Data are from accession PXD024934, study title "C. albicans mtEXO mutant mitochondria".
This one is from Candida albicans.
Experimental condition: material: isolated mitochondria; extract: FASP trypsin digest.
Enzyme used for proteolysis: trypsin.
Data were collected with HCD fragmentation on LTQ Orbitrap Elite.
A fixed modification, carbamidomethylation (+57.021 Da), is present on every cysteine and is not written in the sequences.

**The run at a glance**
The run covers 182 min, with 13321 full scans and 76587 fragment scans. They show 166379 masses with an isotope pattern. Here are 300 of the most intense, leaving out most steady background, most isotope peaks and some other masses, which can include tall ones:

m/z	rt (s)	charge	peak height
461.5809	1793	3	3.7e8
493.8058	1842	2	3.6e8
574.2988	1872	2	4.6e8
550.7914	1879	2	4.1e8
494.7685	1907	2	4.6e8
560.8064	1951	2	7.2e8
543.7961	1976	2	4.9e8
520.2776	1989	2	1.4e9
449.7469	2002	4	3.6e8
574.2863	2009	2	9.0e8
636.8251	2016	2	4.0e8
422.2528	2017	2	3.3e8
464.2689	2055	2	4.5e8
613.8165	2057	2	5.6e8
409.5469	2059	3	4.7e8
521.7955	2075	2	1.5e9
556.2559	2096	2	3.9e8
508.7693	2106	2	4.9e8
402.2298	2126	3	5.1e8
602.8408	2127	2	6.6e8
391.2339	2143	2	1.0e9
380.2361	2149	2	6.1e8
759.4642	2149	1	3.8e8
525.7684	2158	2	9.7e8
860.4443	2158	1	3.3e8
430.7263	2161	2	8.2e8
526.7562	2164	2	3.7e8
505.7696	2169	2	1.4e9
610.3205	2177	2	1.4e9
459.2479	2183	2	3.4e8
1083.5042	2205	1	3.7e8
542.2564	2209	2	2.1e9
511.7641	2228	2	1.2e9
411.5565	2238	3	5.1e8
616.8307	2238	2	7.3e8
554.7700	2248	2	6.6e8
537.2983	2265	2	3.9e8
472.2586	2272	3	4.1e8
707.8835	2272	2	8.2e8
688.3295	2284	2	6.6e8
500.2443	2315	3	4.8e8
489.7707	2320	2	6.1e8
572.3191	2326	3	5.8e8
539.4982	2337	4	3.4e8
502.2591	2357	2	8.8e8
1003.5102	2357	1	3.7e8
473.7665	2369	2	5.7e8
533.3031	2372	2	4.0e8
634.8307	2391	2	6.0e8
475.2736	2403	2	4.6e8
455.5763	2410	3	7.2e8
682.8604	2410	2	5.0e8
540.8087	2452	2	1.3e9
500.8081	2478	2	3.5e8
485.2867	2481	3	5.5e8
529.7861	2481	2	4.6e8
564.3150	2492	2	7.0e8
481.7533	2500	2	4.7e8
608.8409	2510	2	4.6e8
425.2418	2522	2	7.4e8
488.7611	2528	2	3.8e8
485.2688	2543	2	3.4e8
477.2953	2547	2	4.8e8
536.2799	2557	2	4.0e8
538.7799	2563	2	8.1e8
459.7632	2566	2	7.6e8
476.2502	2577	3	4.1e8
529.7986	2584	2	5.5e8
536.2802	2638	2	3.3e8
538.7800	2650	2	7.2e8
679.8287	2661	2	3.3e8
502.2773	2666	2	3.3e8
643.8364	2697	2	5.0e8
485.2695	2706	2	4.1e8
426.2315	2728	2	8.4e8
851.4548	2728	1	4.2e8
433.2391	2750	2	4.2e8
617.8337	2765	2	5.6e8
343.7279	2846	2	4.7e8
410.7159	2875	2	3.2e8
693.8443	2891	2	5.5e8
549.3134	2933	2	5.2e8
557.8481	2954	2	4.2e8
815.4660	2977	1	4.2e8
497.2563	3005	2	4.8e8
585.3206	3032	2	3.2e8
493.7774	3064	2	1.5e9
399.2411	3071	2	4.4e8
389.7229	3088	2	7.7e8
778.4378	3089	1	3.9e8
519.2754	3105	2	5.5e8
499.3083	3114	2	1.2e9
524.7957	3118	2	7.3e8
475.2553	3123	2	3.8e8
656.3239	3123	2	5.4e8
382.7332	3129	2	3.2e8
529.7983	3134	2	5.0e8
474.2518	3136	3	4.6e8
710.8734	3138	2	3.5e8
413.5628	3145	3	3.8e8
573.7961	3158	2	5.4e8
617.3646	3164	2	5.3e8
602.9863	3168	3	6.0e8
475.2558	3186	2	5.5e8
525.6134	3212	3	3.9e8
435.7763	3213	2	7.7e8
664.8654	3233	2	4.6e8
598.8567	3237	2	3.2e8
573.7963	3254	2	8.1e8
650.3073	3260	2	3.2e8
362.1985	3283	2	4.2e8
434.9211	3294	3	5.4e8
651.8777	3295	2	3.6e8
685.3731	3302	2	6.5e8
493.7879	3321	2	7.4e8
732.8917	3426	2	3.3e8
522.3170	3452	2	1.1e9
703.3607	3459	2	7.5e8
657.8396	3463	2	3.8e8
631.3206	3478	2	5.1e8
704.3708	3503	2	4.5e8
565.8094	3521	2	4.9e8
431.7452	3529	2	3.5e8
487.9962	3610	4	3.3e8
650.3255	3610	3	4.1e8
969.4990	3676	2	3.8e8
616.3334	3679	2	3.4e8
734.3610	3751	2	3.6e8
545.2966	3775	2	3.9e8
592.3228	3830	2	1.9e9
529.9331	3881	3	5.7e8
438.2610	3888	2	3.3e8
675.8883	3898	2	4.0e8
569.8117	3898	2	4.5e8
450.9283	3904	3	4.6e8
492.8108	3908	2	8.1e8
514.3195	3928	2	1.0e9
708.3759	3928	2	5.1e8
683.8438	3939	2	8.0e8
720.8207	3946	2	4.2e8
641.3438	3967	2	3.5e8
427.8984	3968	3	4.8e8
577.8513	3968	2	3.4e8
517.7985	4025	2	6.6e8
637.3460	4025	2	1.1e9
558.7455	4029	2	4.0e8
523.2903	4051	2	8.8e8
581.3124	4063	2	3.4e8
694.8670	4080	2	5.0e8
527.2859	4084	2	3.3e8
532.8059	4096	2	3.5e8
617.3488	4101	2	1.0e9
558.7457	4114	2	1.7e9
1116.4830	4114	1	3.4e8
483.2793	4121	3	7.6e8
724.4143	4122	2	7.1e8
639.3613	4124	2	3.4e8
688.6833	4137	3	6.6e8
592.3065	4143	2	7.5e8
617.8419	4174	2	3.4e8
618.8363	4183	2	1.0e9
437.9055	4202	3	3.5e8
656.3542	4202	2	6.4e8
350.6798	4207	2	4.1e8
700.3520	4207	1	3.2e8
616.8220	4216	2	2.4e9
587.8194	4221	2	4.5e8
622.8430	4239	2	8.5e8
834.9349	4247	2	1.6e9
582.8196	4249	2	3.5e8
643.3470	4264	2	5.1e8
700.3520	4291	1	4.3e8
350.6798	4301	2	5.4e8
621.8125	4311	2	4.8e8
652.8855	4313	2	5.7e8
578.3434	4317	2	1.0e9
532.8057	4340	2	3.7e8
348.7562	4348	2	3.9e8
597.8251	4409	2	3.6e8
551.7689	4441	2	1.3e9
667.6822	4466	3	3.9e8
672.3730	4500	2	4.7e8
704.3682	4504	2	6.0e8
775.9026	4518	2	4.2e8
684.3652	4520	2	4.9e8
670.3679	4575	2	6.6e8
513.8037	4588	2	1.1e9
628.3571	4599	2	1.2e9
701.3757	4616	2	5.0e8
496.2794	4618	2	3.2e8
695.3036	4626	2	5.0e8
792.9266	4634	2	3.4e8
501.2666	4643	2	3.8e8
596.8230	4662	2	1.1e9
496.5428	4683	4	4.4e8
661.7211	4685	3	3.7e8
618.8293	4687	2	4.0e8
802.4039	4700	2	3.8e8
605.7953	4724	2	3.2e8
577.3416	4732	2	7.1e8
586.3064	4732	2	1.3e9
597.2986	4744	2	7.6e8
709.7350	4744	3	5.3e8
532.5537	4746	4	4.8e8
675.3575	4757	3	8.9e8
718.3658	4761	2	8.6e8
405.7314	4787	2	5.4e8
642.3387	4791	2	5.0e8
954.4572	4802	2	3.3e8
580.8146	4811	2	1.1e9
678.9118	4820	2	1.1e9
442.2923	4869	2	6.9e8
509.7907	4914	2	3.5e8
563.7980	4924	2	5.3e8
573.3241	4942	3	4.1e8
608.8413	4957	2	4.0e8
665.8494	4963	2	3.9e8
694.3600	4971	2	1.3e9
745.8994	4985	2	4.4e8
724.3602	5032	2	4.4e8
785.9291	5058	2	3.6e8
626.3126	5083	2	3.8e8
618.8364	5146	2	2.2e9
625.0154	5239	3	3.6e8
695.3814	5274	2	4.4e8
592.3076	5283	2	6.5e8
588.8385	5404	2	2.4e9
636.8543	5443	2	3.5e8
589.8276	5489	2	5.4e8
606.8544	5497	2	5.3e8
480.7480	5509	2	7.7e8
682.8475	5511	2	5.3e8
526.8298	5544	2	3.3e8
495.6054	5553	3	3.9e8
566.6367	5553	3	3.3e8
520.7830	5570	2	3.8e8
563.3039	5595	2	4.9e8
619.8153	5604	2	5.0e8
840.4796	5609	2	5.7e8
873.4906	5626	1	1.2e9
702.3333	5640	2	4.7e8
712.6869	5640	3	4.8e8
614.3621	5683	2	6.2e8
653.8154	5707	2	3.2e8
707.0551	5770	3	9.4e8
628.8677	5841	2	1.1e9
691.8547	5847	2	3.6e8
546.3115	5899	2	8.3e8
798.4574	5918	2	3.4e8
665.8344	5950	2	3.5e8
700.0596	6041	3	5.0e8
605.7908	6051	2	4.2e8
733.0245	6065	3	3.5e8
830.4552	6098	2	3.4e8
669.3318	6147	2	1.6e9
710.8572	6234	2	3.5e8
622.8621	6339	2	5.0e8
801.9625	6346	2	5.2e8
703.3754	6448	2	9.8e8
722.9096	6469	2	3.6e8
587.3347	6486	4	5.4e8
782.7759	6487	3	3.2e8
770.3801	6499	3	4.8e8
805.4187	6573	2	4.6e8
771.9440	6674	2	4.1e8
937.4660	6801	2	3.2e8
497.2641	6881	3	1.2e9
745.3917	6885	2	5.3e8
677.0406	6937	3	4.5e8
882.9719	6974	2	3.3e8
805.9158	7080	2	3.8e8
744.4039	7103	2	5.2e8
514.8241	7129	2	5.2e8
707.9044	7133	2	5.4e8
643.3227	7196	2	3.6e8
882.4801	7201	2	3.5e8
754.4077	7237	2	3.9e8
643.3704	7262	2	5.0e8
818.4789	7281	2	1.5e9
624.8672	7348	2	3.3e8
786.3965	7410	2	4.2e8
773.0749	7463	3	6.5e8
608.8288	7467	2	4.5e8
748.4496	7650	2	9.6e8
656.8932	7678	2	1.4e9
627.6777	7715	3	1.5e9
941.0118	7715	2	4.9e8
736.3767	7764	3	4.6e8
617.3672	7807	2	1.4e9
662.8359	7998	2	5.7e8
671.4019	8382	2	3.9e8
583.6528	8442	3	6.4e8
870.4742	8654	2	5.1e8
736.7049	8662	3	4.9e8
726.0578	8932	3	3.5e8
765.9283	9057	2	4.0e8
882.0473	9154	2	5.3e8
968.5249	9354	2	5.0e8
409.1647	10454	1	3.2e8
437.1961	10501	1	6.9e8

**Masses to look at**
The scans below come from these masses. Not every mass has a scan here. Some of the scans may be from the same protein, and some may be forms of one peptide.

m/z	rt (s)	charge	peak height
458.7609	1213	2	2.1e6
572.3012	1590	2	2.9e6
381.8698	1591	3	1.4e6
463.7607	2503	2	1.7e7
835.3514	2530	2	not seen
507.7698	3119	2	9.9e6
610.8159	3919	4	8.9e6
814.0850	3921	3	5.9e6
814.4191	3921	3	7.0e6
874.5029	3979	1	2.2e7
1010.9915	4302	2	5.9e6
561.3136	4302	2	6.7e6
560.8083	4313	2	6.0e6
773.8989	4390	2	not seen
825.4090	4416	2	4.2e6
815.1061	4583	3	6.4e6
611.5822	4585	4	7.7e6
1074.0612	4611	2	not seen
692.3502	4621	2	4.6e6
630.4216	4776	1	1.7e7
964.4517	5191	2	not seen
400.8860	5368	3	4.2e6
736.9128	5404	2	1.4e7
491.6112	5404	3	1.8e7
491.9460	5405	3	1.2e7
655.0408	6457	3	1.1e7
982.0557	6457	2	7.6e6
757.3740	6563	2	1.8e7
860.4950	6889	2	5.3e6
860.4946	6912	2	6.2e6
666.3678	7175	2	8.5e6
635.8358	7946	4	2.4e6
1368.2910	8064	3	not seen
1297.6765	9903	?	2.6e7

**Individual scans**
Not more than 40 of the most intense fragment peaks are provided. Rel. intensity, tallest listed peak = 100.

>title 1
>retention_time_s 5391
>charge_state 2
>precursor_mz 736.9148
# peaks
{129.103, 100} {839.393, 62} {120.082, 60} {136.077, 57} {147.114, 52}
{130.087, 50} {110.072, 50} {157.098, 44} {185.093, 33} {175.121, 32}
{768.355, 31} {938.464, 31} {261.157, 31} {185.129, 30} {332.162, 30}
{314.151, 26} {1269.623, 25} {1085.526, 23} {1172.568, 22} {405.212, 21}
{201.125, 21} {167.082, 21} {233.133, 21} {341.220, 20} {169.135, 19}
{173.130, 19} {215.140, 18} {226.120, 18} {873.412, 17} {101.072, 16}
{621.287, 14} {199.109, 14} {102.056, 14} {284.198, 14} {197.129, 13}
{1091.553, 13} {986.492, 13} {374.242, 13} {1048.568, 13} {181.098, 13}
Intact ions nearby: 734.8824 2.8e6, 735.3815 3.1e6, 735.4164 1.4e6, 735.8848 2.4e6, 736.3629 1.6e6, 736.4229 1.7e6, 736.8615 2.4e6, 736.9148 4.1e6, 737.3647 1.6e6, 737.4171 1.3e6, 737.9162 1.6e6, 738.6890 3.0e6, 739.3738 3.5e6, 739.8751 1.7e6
Peptide: ISSGDYHLLLLNK (confident)
Protein: Uncharacterized protein (CAALFM_C102490CA, Q5AIB5)
Matched peaks:
110.072 immonium H
129.103 y1-H2O
130.087 y1-NH3
136.077 immonium Y
147.114 y1
173.130 a2
201.125 b2
261.157 y2
341.220 LLN internal
374.242 y3
873.412 b8
986.492 b9

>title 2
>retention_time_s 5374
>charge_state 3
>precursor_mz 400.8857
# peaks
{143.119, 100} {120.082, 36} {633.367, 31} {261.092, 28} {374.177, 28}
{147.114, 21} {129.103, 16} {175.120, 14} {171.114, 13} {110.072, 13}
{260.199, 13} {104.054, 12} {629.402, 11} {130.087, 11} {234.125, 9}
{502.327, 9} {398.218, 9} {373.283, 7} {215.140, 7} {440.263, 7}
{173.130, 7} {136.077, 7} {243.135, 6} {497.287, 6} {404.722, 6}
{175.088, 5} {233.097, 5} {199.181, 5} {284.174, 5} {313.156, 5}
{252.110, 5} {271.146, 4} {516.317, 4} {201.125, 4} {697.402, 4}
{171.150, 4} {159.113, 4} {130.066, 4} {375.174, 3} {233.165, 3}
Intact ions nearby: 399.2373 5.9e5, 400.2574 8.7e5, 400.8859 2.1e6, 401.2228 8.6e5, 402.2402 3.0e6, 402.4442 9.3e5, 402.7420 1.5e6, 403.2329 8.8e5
Peptide: NFIESLVNHK (confident)
Protein: UBX domain-containing protein (CAALFM_C406740CA, Q5A0W1)
Matched peaks:
110.072 immonium H
120.082 immonium F
129.103 y1-H2O
130.087 y1-NH3
147.114 y1
234.125 a2
284.174 y2
398.218 y3
404.722 y7-H2O 2+
497.287 y4
697.402 y6

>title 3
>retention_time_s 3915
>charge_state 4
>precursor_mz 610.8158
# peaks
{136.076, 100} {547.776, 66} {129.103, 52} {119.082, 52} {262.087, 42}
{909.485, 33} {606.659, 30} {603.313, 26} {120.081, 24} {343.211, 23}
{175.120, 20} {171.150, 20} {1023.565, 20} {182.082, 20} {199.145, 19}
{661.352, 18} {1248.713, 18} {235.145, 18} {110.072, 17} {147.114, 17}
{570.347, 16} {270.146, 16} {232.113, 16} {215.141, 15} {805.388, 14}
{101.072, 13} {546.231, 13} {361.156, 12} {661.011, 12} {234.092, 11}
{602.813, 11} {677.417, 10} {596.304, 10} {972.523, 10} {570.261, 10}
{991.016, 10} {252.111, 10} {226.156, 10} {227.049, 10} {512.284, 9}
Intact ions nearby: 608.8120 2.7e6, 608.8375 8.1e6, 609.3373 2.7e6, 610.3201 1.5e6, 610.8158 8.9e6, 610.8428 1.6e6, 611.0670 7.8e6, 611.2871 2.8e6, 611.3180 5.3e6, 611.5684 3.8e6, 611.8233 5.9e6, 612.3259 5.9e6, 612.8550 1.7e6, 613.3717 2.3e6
Peptide: TCVVYPDDNKPKPGEGLNLPAR (probable)
Protein: FG-nucleoporin (CAALFM_C306440WA, A0A1D8PKH4)
Matched peaks:
136.076 immonium Y
171.150 VV-CO internal
175.120 y1
199.145 VV internal
226.156 KP internal
234.092 a2
262.087 b2
343.211 y3
361.156 b3
512.284 y10 2+
606.659 y17 3+
661.011 y18 3+
909.485 y17 2+
991.016 y18 2+
1023.565 y10
1248.713 y12

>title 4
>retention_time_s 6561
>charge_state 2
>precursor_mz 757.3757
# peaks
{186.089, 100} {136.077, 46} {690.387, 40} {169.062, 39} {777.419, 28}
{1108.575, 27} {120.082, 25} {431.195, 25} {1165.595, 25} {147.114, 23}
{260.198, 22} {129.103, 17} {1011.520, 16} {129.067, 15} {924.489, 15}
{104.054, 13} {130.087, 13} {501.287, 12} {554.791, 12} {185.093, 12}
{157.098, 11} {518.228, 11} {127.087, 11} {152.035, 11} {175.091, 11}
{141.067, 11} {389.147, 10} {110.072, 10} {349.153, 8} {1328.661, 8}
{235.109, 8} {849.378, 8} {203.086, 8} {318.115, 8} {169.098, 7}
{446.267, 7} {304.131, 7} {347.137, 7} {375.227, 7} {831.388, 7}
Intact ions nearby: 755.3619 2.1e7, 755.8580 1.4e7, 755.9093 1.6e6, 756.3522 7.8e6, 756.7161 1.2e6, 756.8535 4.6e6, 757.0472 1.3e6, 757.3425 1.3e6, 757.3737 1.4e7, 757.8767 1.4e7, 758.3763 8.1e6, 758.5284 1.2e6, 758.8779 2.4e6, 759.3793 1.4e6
Peptide: GQYGPSFSPFADIK (confident)
Protein: Uncharacterized protein (CAALFM_C102490CA, Q5AIB5)
Matched peaks:
120.082 immonium F
129.103 y1-H2O
130.087 y1-NH3
136.077 immonium Y
147.114 y1
157.098 PS-CO internal
169.062 b2-NH3
185.093 PS internal
186.089 b2
235.109 SF internal
260.198 y2
349.153 b3
375.227 y3
389.147 b4-NH3
431.195 PFAD internal
446.267 y4
554.791 y10 2+
690.387 y6
777.419 y7
924.489 y8
1011.520 y9
1108.575 y10
1165.595 y11
1328.661 y12

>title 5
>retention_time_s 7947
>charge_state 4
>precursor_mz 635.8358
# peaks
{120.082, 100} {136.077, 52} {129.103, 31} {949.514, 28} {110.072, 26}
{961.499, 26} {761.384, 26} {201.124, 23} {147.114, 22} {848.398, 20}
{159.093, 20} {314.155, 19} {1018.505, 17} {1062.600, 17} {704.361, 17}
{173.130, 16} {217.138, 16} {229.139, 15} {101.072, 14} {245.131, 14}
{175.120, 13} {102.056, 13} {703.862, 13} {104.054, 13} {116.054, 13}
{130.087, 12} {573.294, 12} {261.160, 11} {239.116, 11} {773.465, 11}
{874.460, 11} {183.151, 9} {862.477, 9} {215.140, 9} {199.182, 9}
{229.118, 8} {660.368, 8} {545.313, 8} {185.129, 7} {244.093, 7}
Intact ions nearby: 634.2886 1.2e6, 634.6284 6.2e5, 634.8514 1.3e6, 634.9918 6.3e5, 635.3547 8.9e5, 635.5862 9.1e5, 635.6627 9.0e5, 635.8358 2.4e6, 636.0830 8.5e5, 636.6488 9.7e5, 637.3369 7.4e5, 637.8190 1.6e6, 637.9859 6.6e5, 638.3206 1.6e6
Peptide: KTDDLFSAATDQAIISSDIFRPK as its M+1 isotope (possible)
Protein: FG-nucleoporin (CAALFM_C306440WA, A0A1D8PKH4), if the peptide is right
Matched peaks:
101.072 immonium Q
120.082 immonium F
129.103 y1-H2O
130.087 y1-NH3
147.114 y1
573.294 b5
862.477 y7
949.514 y8
1062.600 y9

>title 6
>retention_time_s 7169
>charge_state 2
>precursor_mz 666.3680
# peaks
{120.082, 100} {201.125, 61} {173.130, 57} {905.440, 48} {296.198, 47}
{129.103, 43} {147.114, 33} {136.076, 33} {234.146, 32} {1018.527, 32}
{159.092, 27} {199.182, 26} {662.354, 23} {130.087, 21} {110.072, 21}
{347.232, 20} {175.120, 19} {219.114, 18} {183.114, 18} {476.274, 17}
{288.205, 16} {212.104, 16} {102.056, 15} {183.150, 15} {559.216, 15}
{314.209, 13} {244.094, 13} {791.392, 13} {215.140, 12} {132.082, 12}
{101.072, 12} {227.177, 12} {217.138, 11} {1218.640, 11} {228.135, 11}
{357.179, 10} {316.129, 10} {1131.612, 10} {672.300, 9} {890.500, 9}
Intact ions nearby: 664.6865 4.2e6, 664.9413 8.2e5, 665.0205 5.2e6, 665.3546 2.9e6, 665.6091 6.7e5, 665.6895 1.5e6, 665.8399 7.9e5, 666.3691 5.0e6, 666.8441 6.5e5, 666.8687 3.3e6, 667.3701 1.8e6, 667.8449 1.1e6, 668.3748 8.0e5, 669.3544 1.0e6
Peptide: LSLLNEWEISK (confident)
Protein: Uncharacterized protein (CAALFM_C102490CA, Q5AIB5)
Matched peaks:
102.056 immonium E
129.103 y1-H2O
130.087 y1-NH3
147.114 y1
159.092 immonium W
173.130 a2
183.114 b2-H2O
199.182 LL-CO internal
201.125 b2
227.177 LL internal
228.135 LN internal
234.146 y2
244.094 NE internal
296.198 b3-H2O
314.209 b3
316.129 EW internal
347.232 y3
357.179 LNE internal
476.274 y4
559.216 NEWE internal
662.354 y5
791.392 y6
905.440 y7
1018.527 y8
1131.612 y9
1218.640 y10

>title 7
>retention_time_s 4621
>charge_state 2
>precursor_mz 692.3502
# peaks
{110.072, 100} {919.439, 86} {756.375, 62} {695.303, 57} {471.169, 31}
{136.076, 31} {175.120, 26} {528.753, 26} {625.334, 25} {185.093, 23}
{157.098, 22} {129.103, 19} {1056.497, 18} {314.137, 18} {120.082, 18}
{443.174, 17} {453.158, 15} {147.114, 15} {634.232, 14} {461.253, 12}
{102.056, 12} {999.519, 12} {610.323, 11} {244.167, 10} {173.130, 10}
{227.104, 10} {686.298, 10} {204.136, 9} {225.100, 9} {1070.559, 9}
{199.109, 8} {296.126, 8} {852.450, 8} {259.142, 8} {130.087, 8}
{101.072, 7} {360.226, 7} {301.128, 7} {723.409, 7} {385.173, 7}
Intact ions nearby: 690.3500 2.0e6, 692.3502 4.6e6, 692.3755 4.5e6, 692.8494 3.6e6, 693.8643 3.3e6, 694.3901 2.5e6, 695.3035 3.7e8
Peptide: SPEAFEIAQTYK (confident)
Protein: UBX domain-containing protein (CAALFM_C406740CA, Q5A0W1)
Matched peaks:
101.072 immonium Q
102.056 immonium E
120.082 immonium F
129.103 y1-H2O
130.087 y1-NH3
136.076 immonium Y
147.114 y1
157.098 a2
185.093 b2
296.126 b3-H2O
314.137 b3
385.173 b4
610.323 y5
723.409 y6
852.450 y7
999.519 y8
1056.497 b10-H2O
1070.559 y9

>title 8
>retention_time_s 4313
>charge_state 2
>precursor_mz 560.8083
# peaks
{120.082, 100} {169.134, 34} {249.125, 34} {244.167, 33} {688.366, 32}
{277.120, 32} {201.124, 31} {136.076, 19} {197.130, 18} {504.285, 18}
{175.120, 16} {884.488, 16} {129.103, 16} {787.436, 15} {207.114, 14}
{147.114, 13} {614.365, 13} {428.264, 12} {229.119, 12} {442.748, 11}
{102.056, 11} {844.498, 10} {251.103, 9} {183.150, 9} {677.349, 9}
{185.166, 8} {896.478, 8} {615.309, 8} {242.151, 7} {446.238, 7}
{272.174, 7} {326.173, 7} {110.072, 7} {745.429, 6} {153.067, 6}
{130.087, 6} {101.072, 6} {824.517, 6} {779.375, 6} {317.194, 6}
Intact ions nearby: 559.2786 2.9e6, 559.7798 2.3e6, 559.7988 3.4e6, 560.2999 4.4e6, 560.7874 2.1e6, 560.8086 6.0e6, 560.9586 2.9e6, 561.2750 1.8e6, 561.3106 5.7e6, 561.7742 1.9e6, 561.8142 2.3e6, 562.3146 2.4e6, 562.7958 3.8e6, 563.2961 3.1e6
Peptide: FEVIQPYPK (confident)
Protein: UBX domain-containing protein (CAALFM_C406740CA, Q5A0W1)
Matched peaks:
101.072 immonium Q
102.056 immonium E
120.082 immonium F
129.103 y1-H2O
130.087 y1-NH3
136.076 immonium Y
147.114 y1
201.124 EV-CO internal
229.119 EV internal
242.151 IQ internal
244.167 y2
249.125 a2
277.120 b2
504.285 y4
745.429 y6
844.498 y7

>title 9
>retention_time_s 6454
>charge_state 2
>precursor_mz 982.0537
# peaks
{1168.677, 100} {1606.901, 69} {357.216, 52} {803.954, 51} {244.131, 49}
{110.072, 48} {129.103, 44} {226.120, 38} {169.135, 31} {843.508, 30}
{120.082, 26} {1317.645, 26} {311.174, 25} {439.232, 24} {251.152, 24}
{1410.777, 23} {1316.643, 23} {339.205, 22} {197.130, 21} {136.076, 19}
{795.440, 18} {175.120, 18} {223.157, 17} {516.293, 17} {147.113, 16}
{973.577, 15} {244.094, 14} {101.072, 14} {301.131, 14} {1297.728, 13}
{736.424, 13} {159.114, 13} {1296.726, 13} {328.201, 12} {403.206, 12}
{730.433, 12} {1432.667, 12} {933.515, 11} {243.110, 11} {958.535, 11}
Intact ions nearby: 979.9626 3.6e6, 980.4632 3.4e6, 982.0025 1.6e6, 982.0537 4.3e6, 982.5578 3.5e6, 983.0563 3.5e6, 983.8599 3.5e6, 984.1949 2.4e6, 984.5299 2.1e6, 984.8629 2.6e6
Peptide: DKIPVNQPIDLTLLNNR (confident)
Protein: Uncharacterized protein (CAALFM_C102490CA, Q5AIB5)
Matched peaks:
101.072 immonium Q
169.135 PV-CO internal
175.120 y1
197.130 PV internal
226.120 b2-H2O
243.110 NQ internal
244.131 b2
311.174 PVN internal
339.205 b3-H2O
357.216 b3
403.206 y3
439.232 PVNQ internal
516.293 y4
730.433 y6
795.440 b7
803.954 y14 2+
843.508 y7
958.535 y8
1168.677 y10
1296.726 y11
1297.728 y11 13C
1410.777 y12
1606.901 y14

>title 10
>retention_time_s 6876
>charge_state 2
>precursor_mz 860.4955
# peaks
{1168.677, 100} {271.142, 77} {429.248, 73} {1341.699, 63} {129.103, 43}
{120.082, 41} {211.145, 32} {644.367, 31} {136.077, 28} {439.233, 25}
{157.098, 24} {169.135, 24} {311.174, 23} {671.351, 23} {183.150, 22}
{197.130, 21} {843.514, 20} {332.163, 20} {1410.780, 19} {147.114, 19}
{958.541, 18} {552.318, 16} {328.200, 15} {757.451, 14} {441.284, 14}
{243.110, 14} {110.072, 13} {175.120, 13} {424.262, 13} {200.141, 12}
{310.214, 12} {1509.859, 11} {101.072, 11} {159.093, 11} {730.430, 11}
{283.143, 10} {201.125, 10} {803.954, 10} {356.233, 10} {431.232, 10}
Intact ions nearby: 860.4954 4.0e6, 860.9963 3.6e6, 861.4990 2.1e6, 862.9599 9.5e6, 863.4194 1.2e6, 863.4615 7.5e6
Against scan 9, the neutral mass is about 243.12 Da lighter. The peaks in common include that scan's y1, y6, y7, y8, y10, y12 and y14 2+. Shifted by that mass: scan 9's b7 to 552.318 (b5 here).
Peptide: IPVNQPIDLTLLNNR (confident)
Protein: Uncharacterized protein (CAALFM_C102490CA, Q5AIB5)
Matched peaks:
101.072 immonium Q
175.120 y1
183.150 a2
211.145 b2
310.214 b3
311.174 PVN internal
424.262 b4
439.233 PVNQ internal
552.318 b5
730.430 y6
803.954 y14 2+
843.514 y7
958.541 y8
1168.677 y10
1410.780 y12
1509.859 y13

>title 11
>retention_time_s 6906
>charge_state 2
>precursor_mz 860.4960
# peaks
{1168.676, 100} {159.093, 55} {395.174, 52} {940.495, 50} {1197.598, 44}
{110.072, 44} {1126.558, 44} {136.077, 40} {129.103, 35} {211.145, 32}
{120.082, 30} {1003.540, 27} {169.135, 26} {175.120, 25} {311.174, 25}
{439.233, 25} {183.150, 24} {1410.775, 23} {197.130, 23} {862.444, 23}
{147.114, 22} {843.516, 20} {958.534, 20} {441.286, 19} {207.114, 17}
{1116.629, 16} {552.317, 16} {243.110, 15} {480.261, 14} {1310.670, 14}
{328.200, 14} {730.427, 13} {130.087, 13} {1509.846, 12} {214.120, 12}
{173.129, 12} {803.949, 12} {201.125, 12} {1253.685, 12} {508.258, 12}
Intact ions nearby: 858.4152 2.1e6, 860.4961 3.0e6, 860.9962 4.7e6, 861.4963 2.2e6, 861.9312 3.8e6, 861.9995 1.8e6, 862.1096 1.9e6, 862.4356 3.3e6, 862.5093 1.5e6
The same precursor as scan 10. Shared peaks include that scan's y1, y6, y7, y8, y10, y12, y13 and y14 2+.
Peptide: IPVNQPIDLTLLNNR (confident)
Protein: Uncharacterized protein (CAALFM_C102490CA, Q5AIB5)
Matched peaks:
175.120 y1
183.150 a2
211.145 b2
311.174 PVN internal
439.233 PVNQ internal
552.317 b5
730.427 y6
803.949 y14 2+
843.516 y7
958.534 y8
1168.676 y10
1410.775 y12
1509.846 y13

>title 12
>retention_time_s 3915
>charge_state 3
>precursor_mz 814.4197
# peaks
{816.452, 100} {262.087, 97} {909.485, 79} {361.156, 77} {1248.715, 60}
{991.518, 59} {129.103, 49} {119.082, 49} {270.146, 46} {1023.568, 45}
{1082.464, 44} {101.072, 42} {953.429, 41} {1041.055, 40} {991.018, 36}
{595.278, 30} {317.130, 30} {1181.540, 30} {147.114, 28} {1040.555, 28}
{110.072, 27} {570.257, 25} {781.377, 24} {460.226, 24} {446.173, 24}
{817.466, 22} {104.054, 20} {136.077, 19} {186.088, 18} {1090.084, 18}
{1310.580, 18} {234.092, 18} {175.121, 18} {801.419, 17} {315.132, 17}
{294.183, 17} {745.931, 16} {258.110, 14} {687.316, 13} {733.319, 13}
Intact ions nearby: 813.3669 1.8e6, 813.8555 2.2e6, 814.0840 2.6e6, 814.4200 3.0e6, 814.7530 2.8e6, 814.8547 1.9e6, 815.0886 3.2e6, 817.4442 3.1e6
Peptide: TCVVYPDDNKPKPGEGLNLPAR as its M+1 isotope (probable)
Protein: FG-nucleoporin (CAALFM_C306440WA, A0A1D8PKH4)
Matched peaks:
136.077 immonium Y
175.121 y1
234.092 a2
262.087 b2
361.156 b3
460.226 b4
570.257 PDDNK internal
745.931 y14 2+
909.485 y17 2+
991.018 y18 2+
991.518 y18 2+ 13C
1023.568 y10
1040.555 y19 2+
1041.055 y19 2+ 13C
1090.084 y20 2+
1248.715 y12

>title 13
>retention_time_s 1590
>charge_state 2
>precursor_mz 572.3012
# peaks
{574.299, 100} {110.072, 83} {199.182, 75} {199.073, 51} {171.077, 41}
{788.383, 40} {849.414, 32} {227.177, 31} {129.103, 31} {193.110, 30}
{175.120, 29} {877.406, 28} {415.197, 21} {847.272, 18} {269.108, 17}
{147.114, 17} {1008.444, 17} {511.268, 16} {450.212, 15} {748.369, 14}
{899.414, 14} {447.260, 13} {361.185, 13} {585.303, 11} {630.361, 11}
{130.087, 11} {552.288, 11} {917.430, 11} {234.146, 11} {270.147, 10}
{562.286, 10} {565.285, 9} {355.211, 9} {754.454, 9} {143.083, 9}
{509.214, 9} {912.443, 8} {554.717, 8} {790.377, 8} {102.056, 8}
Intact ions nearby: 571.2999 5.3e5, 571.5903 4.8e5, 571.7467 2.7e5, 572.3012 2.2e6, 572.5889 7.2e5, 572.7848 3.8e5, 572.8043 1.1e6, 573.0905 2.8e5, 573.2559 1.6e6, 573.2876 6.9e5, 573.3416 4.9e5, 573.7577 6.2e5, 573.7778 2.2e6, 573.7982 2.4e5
Peptide: LIEPEDGKDK (confident)
Protein: Uncharacterized protein (CAALFM_C102490CA, Q5AIB5)
Matched peaks:
102.056 immonium E
129.103 y1-H2O
130.087 y1-NH3
147.114 y1
199.182 a2
227.177 b2
447.260 y4
450.212 y8-H2O 2+
562.286 y5
788.383 y7
899.414 y8-H2O
917.430 y8
Apparently also in the isolation window: HMSLNSDADR (2+, m/z 573.26): y1 175.120, b2 269.108, y3 361.185, y7 790.377, y8 877.406, y9 1008.444

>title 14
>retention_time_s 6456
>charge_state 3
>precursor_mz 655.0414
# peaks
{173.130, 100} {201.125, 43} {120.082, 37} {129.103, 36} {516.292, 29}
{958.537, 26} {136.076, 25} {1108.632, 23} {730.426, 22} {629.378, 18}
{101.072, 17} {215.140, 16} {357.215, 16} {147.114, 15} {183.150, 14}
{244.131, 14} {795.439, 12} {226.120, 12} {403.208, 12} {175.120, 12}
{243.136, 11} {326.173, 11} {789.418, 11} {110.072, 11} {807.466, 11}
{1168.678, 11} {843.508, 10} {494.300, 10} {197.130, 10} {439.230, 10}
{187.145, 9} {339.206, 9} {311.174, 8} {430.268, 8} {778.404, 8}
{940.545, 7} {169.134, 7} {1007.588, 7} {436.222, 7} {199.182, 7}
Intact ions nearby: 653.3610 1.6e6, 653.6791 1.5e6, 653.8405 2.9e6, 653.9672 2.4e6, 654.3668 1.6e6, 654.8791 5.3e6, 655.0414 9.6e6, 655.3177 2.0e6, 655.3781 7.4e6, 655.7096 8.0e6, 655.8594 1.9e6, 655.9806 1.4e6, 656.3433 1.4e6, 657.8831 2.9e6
The same neutral mass as scan 9, in a different charge state and at about the same time. The peaks in common include that scan's b7, y1, y3, y4, y6, y7, y8 and y10.
Peptide: DKIPVNQPIDLTLLNNR (confident)
Protein: Uncharacterized protein (CAALFM_C102490CA, Q5AIB5)
Matched peaks:
101.072 immonium Q
175.120 y1
226.120 b2-H2O
244.131 b2
311.174 PVN internal
326.173 PID internal
339.206 b3-H2O
357.215 b3
403.208 y3
439.230 PVNQ internal
516.292 y4
629.378 y5
730.426 y6
795.439 b7
843.508 y7
958.537 y8
1168.678 y10

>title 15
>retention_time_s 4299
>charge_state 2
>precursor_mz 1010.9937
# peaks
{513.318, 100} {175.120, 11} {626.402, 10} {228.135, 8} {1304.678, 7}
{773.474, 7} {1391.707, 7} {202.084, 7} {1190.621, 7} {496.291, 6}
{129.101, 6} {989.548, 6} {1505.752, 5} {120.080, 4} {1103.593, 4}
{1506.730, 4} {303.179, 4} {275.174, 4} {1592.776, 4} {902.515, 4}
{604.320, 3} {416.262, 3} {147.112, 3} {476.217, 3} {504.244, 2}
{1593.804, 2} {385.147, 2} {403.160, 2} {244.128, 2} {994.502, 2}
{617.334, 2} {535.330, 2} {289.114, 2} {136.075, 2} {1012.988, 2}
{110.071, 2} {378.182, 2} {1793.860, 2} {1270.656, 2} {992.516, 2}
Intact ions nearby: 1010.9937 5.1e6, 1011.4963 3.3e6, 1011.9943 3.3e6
Peptide: INSNSNSNSNSEFIPLQR (confident)
Protein: Uncharacterized protein (CAALFM_C102490CA, Q5AIB5)
Matched peaks:
120.080 immonium F
175.120 y1
202.084 NS internal
228.135 b2
289.114 SNS internal
303.179 y2
403.160 NSNS internal
416.262 y3
496.291 y4-NH3
513.318 y4
626.402 y5
773.474 y6
902.515 y7
989.548 y8
1103.593 y9
1190.621 y10
1304.678 y11
1391.707 y12
1505.752 y13
1592.776 y14
1793.860 y16

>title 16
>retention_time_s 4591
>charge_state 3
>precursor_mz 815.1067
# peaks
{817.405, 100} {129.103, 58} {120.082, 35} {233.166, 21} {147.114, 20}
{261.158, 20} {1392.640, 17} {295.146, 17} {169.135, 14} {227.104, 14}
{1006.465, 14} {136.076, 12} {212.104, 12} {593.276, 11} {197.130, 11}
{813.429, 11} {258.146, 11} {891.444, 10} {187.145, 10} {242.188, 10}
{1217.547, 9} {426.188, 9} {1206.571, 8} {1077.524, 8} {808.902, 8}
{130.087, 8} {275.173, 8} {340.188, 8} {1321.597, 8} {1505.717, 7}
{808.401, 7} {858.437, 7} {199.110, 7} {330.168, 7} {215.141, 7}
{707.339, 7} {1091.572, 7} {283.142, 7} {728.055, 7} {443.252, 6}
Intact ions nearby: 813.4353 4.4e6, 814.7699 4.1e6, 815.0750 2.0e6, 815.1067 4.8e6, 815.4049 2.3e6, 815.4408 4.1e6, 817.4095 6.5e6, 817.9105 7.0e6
Peptide: FLPELKPSKEETNNDVNLINK as its M+1 isotope (possible)
Protein: UBX domain-containing protein (CAALFM_C406740CA, Q5A0W1), if the peptide is right
Matched peaks:
120.082 immonium F
129.103 y1-H2O
130.087 y1-NH3
147.114 y1
233.166 a2
261.158 b2
728.055 y19 3+
1091.572 b19 2+

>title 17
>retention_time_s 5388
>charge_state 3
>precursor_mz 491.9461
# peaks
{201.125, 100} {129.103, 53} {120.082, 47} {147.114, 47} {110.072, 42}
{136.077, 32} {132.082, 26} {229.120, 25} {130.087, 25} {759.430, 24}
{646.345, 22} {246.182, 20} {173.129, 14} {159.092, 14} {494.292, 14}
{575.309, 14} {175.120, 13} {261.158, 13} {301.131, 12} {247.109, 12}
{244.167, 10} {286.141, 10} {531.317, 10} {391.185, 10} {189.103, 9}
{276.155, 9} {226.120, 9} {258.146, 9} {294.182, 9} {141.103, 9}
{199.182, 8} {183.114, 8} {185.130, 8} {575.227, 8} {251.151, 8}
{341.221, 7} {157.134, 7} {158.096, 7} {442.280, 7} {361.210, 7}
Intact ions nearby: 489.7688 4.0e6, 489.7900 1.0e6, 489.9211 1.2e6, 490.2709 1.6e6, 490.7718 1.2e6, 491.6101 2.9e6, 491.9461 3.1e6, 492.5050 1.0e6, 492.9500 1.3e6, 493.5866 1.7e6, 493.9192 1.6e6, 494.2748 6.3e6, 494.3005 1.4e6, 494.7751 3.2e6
Peptide: ISSGDYHLLLLNK as its M+1 isotope (possible)
Protein: Uncharacterized protein (CAALFM_C102490CA, Q5AIB5), if the peptide is right
Matched peaks:
110.072 immonium H
129.103 y1-H2O
130.087 y1-NH3
136.077 immonium Y
147.114 y1
173.129 a2
183.114 b2-H2O
201.125 b2
244.167 y4 2+
261.158 y2
341.221 LLN internal

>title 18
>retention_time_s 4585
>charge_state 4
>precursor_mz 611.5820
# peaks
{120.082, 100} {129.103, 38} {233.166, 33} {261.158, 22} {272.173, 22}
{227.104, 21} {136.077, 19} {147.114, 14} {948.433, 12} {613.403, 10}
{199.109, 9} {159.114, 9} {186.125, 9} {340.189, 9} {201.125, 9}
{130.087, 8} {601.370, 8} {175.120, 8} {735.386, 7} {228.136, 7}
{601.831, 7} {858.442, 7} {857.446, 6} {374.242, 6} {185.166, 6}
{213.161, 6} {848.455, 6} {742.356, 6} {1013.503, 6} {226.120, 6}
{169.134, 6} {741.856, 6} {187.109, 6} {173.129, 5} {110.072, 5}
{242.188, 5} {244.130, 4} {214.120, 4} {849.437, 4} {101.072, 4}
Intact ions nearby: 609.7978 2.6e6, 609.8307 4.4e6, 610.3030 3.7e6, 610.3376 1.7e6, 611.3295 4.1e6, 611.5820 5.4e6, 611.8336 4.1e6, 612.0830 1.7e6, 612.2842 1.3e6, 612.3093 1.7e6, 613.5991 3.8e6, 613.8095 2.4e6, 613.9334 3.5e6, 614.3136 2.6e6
Peptide: FLPELKPSKEETNNDVNLINK as its M+1 isotope (possible)
Protein: UBX domain-containing protein (CAALFM_C406740CA, Q5A0W1), if the peptide is right
Matched peaks:
120.082 immonium F
129.103 y1-H2O
130.087 y1-NH3
147.114 y1
186.125 VN-CO internal
199.109 PE-CO internal
214.120 VN internal
227.104 PE internal
228.136 NL internal
233.166 a2
242.188 LK internal
244.130 y2-NH3
261.158 b2
340.189 LPE internal
374.242 y3
601.370 y5
849.437 y15-NH3 2+

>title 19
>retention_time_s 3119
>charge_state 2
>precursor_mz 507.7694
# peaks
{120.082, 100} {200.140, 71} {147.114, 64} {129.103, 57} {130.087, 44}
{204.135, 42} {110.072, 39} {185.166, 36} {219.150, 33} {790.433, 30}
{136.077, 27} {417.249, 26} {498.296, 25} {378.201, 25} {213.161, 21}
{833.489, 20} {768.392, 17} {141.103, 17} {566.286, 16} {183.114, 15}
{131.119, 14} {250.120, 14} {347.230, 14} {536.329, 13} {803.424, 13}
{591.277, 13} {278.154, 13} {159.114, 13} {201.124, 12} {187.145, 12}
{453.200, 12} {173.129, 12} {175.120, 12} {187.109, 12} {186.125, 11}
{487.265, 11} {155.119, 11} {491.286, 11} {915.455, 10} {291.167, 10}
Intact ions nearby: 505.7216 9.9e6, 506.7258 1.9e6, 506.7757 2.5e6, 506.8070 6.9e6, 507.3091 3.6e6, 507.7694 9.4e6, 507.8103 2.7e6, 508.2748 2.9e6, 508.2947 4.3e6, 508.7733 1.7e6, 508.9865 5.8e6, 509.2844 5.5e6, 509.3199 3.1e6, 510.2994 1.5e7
Peptide: VFNYISSGK (confident)
Protein: Uncharacterized protein (CAALFM_C102490CA, Q5AIB5)
Matched peaks:
120.082 immonium F
129.103 y1-H2O
130.087 y1-NH3
136.077 immonium Y
147.114 y1
173.129 IS-CO internal
183.114 IS-H2O internal
186.125 y2-H2O
187.109 y2-NH3
201.124 IS internal
204.135 y2
219.150 a2
291.167 y3
378.201 y4
491.286 y5
768.392 y7
915.455 y8

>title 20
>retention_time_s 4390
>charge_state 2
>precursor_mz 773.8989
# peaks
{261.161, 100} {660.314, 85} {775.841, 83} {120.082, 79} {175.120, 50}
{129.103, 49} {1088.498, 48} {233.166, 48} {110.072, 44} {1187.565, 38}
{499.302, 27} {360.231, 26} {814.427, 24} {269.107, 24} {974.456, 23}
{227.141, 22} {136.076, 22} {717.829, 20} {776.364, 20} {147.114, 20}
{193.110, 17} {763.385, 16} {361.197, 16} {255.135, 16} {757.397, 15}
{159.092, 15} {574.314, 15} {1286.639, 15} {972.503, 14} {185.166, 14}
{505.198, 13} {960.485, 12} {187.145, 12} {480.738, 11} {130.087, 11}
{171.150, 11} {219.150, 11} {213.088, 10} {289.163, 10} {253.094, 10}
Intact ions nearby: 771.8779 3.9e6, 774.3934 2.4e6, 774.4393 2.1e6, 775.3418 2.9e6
Peptide: IFVVNCSNNPINR (confident)
Protein: Uncharacterized protein (CAALFM_C102490CA, Q5AIB5)
Matched peaks:
120.082 immonium F
175.120 y1
233.166 a2
261.161 b2
289.163 y2
360.231 b3
499.302 y4
814.427 y7
974.456 y8
1088.498 y9
1187.565 y10
1286.639 y11

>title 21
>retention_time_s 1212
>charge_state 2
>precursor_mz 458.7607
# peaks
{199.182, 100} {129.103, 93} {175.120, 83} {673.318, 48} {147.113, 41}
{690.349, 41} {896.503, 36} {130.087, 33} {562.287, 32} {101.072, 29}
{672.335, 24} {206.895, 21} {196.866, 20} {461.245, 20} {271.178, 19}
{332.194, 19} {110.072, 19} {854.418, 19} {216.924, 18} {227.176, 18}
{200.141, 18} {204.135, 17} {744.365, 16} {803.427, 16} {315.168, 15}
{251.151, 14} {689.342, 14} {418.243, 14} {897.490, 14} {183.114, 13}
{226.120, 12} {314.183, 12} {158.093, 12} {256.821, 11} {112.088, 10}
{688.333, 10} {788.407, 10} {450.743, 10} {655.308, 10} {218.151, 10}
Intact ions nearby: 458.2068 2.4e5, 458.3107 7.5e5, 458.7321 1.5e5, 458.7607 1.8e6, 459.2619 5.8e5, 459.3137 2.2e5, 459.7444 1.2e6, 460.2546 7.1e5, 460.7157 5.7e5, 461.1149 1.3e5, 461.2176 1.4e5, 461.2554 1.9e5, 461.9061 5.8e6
Peptide: IIQTEQGK (probable)
Protein: Uncharacterized protein (CAALFM_C102490CA, Q5AIB5)
Matched peaks:
101.072 immonium Q
129.103 y1-H2O
130.087 y1-NH3
147.113 y1
199.182 a2
204.135 y2
227.176 b2
314.183 y3-H2O
315.168 y3-NH3
332.194 y3
562.287 y5
672.335 y6-H2O
673.318 y6-NH3
690.349 y6
803.427 y7

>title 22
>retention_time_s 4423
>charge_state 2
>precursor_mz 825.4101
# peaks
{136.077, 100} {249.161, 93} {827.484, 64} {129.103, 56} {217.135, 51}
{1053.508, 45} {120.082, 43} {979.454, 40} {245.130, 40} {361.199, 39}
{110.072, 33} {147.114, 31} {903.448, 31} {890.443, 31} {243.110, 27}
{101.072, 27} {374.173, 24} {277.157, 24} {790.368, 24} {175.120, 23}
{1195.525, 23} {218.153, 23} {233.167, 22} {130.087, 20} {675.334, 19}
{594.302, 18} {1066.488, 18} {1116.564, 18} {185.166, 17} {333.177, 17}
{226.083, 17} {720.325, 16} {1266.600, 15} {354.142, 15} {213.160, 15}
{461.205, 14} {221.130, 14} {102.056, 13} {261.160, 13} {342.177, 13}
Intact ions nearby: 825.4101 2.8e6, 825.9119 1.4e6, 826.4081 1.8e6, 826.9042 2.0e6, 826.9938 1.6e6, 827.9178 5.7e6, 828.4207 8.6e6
Peptide: YIEQNVLDQDVDAK (confident)
Protein: UBX domain-containing protein (CAALFM_C406740CA, Q5A0W1)
Matched peaks:
101.072 immonium Q
102.056 immonium E
129.103 y1-H2O
130.087 y1-NH3
136.077 immonium Y
147.114 y1
218.153 y2
249.161 a2
277.157 b2
333.177 y3
342.177 QNV internal
675.334 y6
790.368 y7
903.448 y8
1116.564 y10

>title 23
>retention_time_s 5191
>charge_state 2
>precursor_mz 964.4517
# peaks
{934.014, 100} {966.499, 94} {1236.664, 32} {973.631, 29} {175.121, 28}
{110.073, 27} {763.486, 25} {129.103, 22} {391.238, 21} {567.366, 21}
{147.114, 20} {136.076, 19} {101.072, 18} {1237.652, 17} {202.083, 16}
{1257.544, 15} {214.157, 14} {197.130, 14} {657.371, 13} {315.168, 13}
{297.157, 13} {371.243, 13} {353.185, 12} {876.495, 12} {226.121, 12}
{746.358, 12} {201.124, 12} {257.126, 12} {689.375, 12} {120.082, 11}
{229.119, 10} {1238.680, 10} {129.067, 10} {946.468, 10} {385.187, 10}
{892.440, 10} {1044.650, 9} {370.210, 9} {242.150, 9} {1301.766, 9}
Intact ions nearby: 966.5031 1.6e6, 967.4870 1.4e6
Peptide: NSIQDLSDYHNSYPFK (probable)
Protein: UBX domain-containing protein (CAALFM_C406740CA, Q5A0W1)
Matched peaks:
101.072 immonium Q
110.073 immonium H
120.082 immonium F
129.103 y1-H2O
136.076 immonium Y
147.114 y1
202.083 b2
297.157 b3-H2O
315.168 b3
391.238 y3
892.440 y7
1257.544 y10

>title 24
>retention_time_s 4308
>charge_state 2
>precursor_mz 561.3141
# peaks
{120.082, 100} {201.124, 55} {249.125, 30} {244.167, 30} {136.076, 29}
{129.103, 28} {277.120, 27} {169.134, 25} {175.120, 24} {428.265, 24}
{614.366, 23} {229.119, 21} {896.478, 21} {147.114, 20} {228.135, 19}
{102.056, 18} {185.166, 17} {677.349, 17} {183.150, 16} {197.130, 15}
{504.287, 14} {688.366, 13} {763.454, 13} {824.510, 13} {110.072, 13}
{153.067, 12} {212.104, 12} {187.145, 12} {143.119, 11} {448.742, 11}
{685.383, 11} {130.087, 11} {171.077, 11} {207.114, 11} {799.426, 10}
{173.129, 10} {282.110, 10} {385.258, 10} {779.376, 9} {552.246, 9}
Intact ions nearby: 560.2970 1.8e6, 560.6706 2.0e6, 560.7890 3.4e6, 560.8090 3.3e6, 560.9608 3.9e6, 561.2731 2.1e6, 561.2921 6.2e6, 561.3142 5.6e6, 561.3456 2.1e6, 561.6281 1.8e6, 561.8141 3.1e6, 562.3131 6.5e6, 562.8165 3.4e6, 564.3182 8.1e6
Peptide: FEVIQPYPK as its M+1 isotope (likely)
Protein: UBX domain-containing protein (CAALFM_C406740CA, Q5A0W1), if the peptide is right
Matched peaks:
102.056 immonium E
120.082 immonium F
129.103 y1-H2O
130.087 y1-NH3
136.076 immonium Y
147.114 y1
244.167 y2
249.125 a2
277.120 b2
504.287 y4

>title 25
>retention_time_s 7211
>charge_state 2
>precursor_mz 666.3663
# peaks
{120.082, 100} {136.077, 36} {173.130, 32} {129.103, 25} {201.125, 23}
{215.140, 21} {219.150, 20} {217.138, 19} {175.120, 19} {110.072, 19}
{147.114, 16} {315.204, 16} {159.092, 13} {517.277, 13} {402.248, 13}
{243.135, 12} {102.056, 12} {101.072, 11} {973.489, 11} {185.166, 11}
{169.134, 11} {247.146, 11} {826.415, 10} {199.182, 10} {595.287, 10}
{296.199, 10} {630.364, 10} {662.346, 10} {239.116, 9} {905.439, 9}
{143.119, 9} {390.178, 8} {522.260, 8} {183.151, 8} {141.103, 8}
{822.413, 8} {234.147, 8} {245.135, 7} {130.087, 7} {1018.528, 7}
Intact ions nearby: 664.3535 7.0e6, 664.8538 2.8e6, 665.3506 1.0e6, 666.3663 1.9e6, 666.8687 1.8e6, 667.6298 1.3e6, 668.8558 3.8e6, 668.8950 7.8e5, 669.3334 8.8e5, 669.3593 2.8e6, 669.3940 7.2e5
The same precursor as scan 6. Recurring here: scan 6's b2, y1, y2, y5, y7 and y8.
Peptide: LSLLNEWEISK (confident)
Protein: Uncharacterized protein (CAALFM_C102490CA, Q5AIB5)
Matched peaks:
102.056 immonium E
129.103 y1-H2O
130.087 y1-NH3
147.114 y1
159.092 immonium W
173.130 a2
201.125 b2
234.147 y2
296.199 b3-H2O
662.346 y5
905.439 y7
1018.528 y8

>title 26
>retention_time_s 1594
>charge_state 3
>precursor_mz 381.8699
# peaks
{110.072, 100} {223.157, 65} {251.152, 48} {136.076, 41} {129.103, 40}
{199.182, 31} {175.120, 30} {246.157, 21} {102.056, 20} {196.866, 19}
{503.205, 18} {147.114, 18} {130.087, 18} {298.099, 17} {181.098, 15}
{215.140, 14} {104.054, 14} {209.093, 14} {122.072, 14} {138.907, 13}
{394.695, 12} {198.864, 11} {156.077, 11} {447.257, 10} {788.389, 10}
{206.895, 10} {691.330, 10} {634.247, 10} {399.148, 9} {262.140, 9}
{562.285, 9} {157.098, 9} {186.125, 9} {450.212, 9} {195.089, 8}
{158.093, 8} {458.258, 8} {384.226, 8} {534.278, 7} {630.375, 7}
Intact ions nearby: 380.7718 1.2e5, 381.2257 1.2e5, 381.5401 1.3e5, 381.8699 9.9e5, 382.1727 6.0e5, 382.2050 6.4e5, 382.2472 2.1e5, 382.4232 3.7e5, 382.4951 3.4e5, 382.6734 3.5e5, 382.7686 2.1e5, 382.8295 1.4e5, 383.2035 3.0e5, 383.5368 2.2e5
The same neutral mass as scan 13, at another charge and at about the same time. Recurring here: scan 13's y1, y4, y5 and y7.
Peptide: LIEPEDGKDK (confident)
Protein: Uncharacterized protein (CAALFM_C102490CA, Q5AIB5)
Matched peaks:
102.056 immonium E
129.103 y1-H2O
130.087 y1-NH3
147.114 y1
199.182 a2
262.140 y2
394.695 y7 2+
447.257 y4
450.212 y8-H2O 2+
562.285 y5
691.330 y6
788.389 y7

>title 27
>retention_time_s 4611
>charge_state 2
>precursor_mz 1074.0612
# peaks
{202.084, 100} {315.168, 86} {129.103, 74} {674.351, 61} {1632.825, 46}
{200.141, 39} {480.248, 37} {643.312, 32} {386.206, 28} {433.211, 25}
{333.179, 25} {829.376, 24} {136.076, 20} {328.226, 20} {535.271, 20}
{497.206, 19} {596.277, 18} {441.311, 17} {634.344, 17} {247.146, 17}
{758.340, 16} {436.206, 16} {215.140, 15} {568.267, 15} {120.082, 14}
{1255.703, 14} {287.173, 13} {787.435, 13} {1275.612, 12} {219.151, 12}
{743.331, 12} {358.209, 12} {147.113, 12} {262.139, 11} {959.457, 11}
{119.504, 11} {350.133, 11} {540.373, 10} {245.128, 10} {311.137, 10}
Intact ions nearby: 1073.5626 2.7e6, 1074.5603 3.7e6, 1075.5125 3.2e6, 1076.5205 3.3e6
Peptide: SNIAKPFITEEELPNTTNK as its M+1 isotope (probable)
Protein: UBX domain-containing protein (CAALFM_C406740CA, Q5A0W1)
Matched peaks:
120.082 immonium F
129.103 y1-H2O
147.113 y1
202.084 b2
287.173 a3
315.168 b3
358.209 a4
386.206 b4
674.351 y6
787.435 y7
1275.612 y11
1632.825 y14

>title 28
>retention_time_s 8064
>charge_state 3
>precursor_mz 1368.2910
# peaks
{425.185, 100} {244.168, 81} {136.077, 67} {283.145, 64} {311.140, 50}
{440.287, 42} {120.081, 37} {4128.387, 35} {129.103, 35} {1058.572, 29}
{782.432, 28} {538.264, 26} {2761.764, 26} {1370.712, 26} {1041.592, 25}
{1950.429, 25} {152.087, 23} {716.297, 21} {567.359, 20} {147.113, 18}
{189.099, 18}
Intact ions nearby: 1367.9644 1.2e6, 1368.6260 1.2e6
Peptide: YFNIVSDDN(deam)GNIWTWGDNSCGQCGDINTTDLKPVPK as its M+1 isotope (unlikely); else YFNIVSDDNGNIWTWGDNSCGQCGDINTTDLKPVPK as its M+2 isotope (unlikely); else YFNIVSDDNGN(deam)IWTWGDNSCGQCGDINTTDLKPVPK as its M+1 isotope (unlikely)
The extra dalton could be deamidation or an isotope peak.
Protein: Uncharacterized protein (CAALFM_C102490CA, Q5AIB5), if the peptide is right
Matched peaks (best match):
120.081 immonium F
129.103 y1-H2O
136.077 immonium Y
147.113 y1
244.168 y2
283.145 a2
311.140 b2
425.185 b3
440.287 y4
538.264 b4

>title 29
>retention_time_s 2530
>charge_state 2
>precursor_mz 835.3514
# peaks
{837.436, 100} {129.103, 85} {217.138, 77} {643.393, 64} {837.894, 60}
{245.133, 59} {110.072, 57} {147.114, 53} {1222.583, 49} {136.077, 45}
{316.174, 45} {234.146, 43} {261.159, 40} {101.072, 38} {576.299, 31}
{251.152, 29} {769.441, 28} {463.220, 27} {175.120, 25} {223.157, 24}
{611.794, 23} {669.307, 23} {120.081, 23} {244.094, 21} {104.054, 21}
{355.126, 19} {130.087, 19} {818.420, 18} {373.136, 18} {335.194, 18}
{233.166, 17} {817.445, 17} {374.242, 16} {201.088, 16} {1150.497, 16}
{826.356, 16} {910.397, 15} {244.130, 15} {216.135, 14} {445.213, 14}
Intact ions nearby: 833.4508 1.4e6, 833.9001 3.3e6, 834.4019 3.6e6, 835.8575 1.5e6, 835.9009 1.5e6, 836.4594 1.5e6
Peptide: EDQFNETHSFCQK (probable)
Protein: UBX domain-containing protein (CAALFM_C406740CA, Q5A0W1)
Matched peaks:
101.072 immonium Q
110.072 immonium H
120.081 immonium F
129.103 y1-H2O
130.087 y1-NH3
147.114 y1
355.126 b3-H2O
373.136 b3
669.307 y5
826.356 precursor-H2O 2+
1150.497 y9

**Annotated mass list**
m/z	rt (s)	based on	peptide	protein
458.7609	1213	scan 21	IIQTEQGK	Uncharacterized protein (Q5AIB5)
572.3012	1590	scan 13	LIEPEDGKDK	Uncharacterized protein (Q5AIB5)
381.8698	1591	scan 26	LIEPEDGKDK	Uncharacterized protein (Q5AIB5)
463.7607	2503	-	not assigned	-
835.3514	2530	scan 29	EDQFNETHSFCQK	UBX domain-containing protein (Q5A0W1)
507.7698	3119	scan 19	VFNYISSGK	Uncharacterized protein (Q5AIB5)
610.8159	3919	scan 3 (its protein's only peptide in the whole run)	TCVVYPDDNKPKPGEGLNLPAR	FG-nucleoporin (A0A1D8PKH4) (rests on one peptide)
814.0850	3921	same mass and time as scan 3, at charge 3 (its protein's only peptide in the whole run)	TCVVYPDDNKPKPGEGLNLPAR	FG-nucleoporin (A0A1D8PKH4) (rests on one peptide)
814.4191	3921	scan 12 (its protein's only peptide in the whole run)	TCVVYPDDNKPKPGEGLNLPAR as its M+1 isotope	FG-nucleoporin (A0A1D8PKH4) (rests on one peptide)
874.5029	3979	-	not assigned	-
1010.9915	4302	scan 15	INSNSNSNSNSEFIPLQR	Uncharacterized protein (Q5AIB5)
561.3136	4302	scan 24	FEVIQPYPK as its M+1 isotope (uncertain)	UBX domain-containing protein (Q5A0W1), if the peptide is right
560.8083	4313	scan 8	FEVIQPYPK	UBX domain-containing protein (Q5A0W1)
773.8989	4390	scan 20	IFVVNCSNNPINR	Uncharacterized protein (Q5AIB5)
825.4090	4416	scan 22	YIEQNVLDQDVDAK	UBX domain-containing protein (Q5A0W1)
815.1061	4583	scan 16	FLPELKPSKEETNNDVNLINK as its M+1 isotope (uncertain)	UBX domain-containing protein (Q5A0W1), if the peptide is right
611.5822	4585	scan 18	FLPELKPSKEETNNDVNLINK as its M+1 isotope (uncertain)	UBX domain-containing protein (Q5A0W1), if the peptide is right
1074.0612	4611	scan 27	SNIAKPFITEEELPNTTNK as its M+1 isotope	UBX domain-containing protein (Q5A0W1)
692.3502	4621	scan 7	SPEAFEIAQTYK	UBX domain-containing protein (Q5A0W1)
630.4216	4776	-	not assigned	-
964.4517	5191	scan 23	NSIQDLSDYHNSYPFK	UBX domain-containing protein (Q5A0W1)
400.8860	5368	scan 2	NFIESLVNHK	UBX domain-containing protein (Q5A0W1)
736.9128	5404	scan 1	ISSGDYHLLLLNK	Uncharacterized protein (Q5AIB5)
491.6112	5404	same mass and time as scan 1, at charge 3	ISSGDYHLLLLNK	Uncharacterized protein (Q5AIB5)
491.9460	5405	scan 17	ISSGDYHLLLLNK as its M+1 isotope (uncertain)	Uncharacterized protein (Q5AIB5), if the peptide is right
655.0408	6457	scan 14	DKIPVNQPIDLTLLNNR	Uncharacterized protein (Q5AIB5)
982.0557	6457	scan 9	DKIPVNQPIDLTLLNNR	Uncharacterized protein (Q5AIB5)
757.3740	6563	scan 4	GQYGPSFSPFADIK	Uncharacterized protein (Q5AIB5)
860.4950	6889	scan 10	IPVNQPIDLTLLNNR	Uncharacterized protein (Q5AIB5)
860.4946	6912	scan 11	IPVNQPIDLTLLNNR	Uncharacterized protein (Q5AIB5)
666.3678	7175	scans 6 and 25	LSLLNEWEISK	Uncharacterized protein (Q5AIB5)
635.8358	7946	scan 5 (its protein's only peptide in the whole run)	KTDDLFSAATDQAIISSDIFRPK as its M+1 isotope (uncertain)	FG-nucleoporin (A0A1D8PKH4), if the peptide is right (rests on one peptide)
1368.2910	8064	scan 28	YFNIVSDDN(deam)GNIWTWGDNSCGQCGDINTTDLKPVPK as its M+1 isotope (only a guess)	Uncharacterized protein (Q5AIB5), if the peptide is right
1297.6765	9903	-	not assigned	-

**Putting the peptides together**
- Scans 1, 4, 6, 9, 10, 11, 13, 14, 15, 19, 20, 21, 25 and 26: 10 peptides of Uncharacterized protein (CAALFM_C102490CA, Q5AIB5). These scans cover residues 313-330, 353-365, 369-420, 426-434, 616-625 and 640-650 of its 673 residues. Scans 17 and 28 may belong here too.
- Scans 2, 7, 8, 22, 23, 27 and 29: 7 peptides of UBX domain-containing protein (CAALFM_C406740CA, Q5A0W1). These scans cover residues 247-259, 277-286, 312-323, 352-370, 453-466 and 527-551 of its 593 residues. Scans 16, 18 and 24 may belong here too.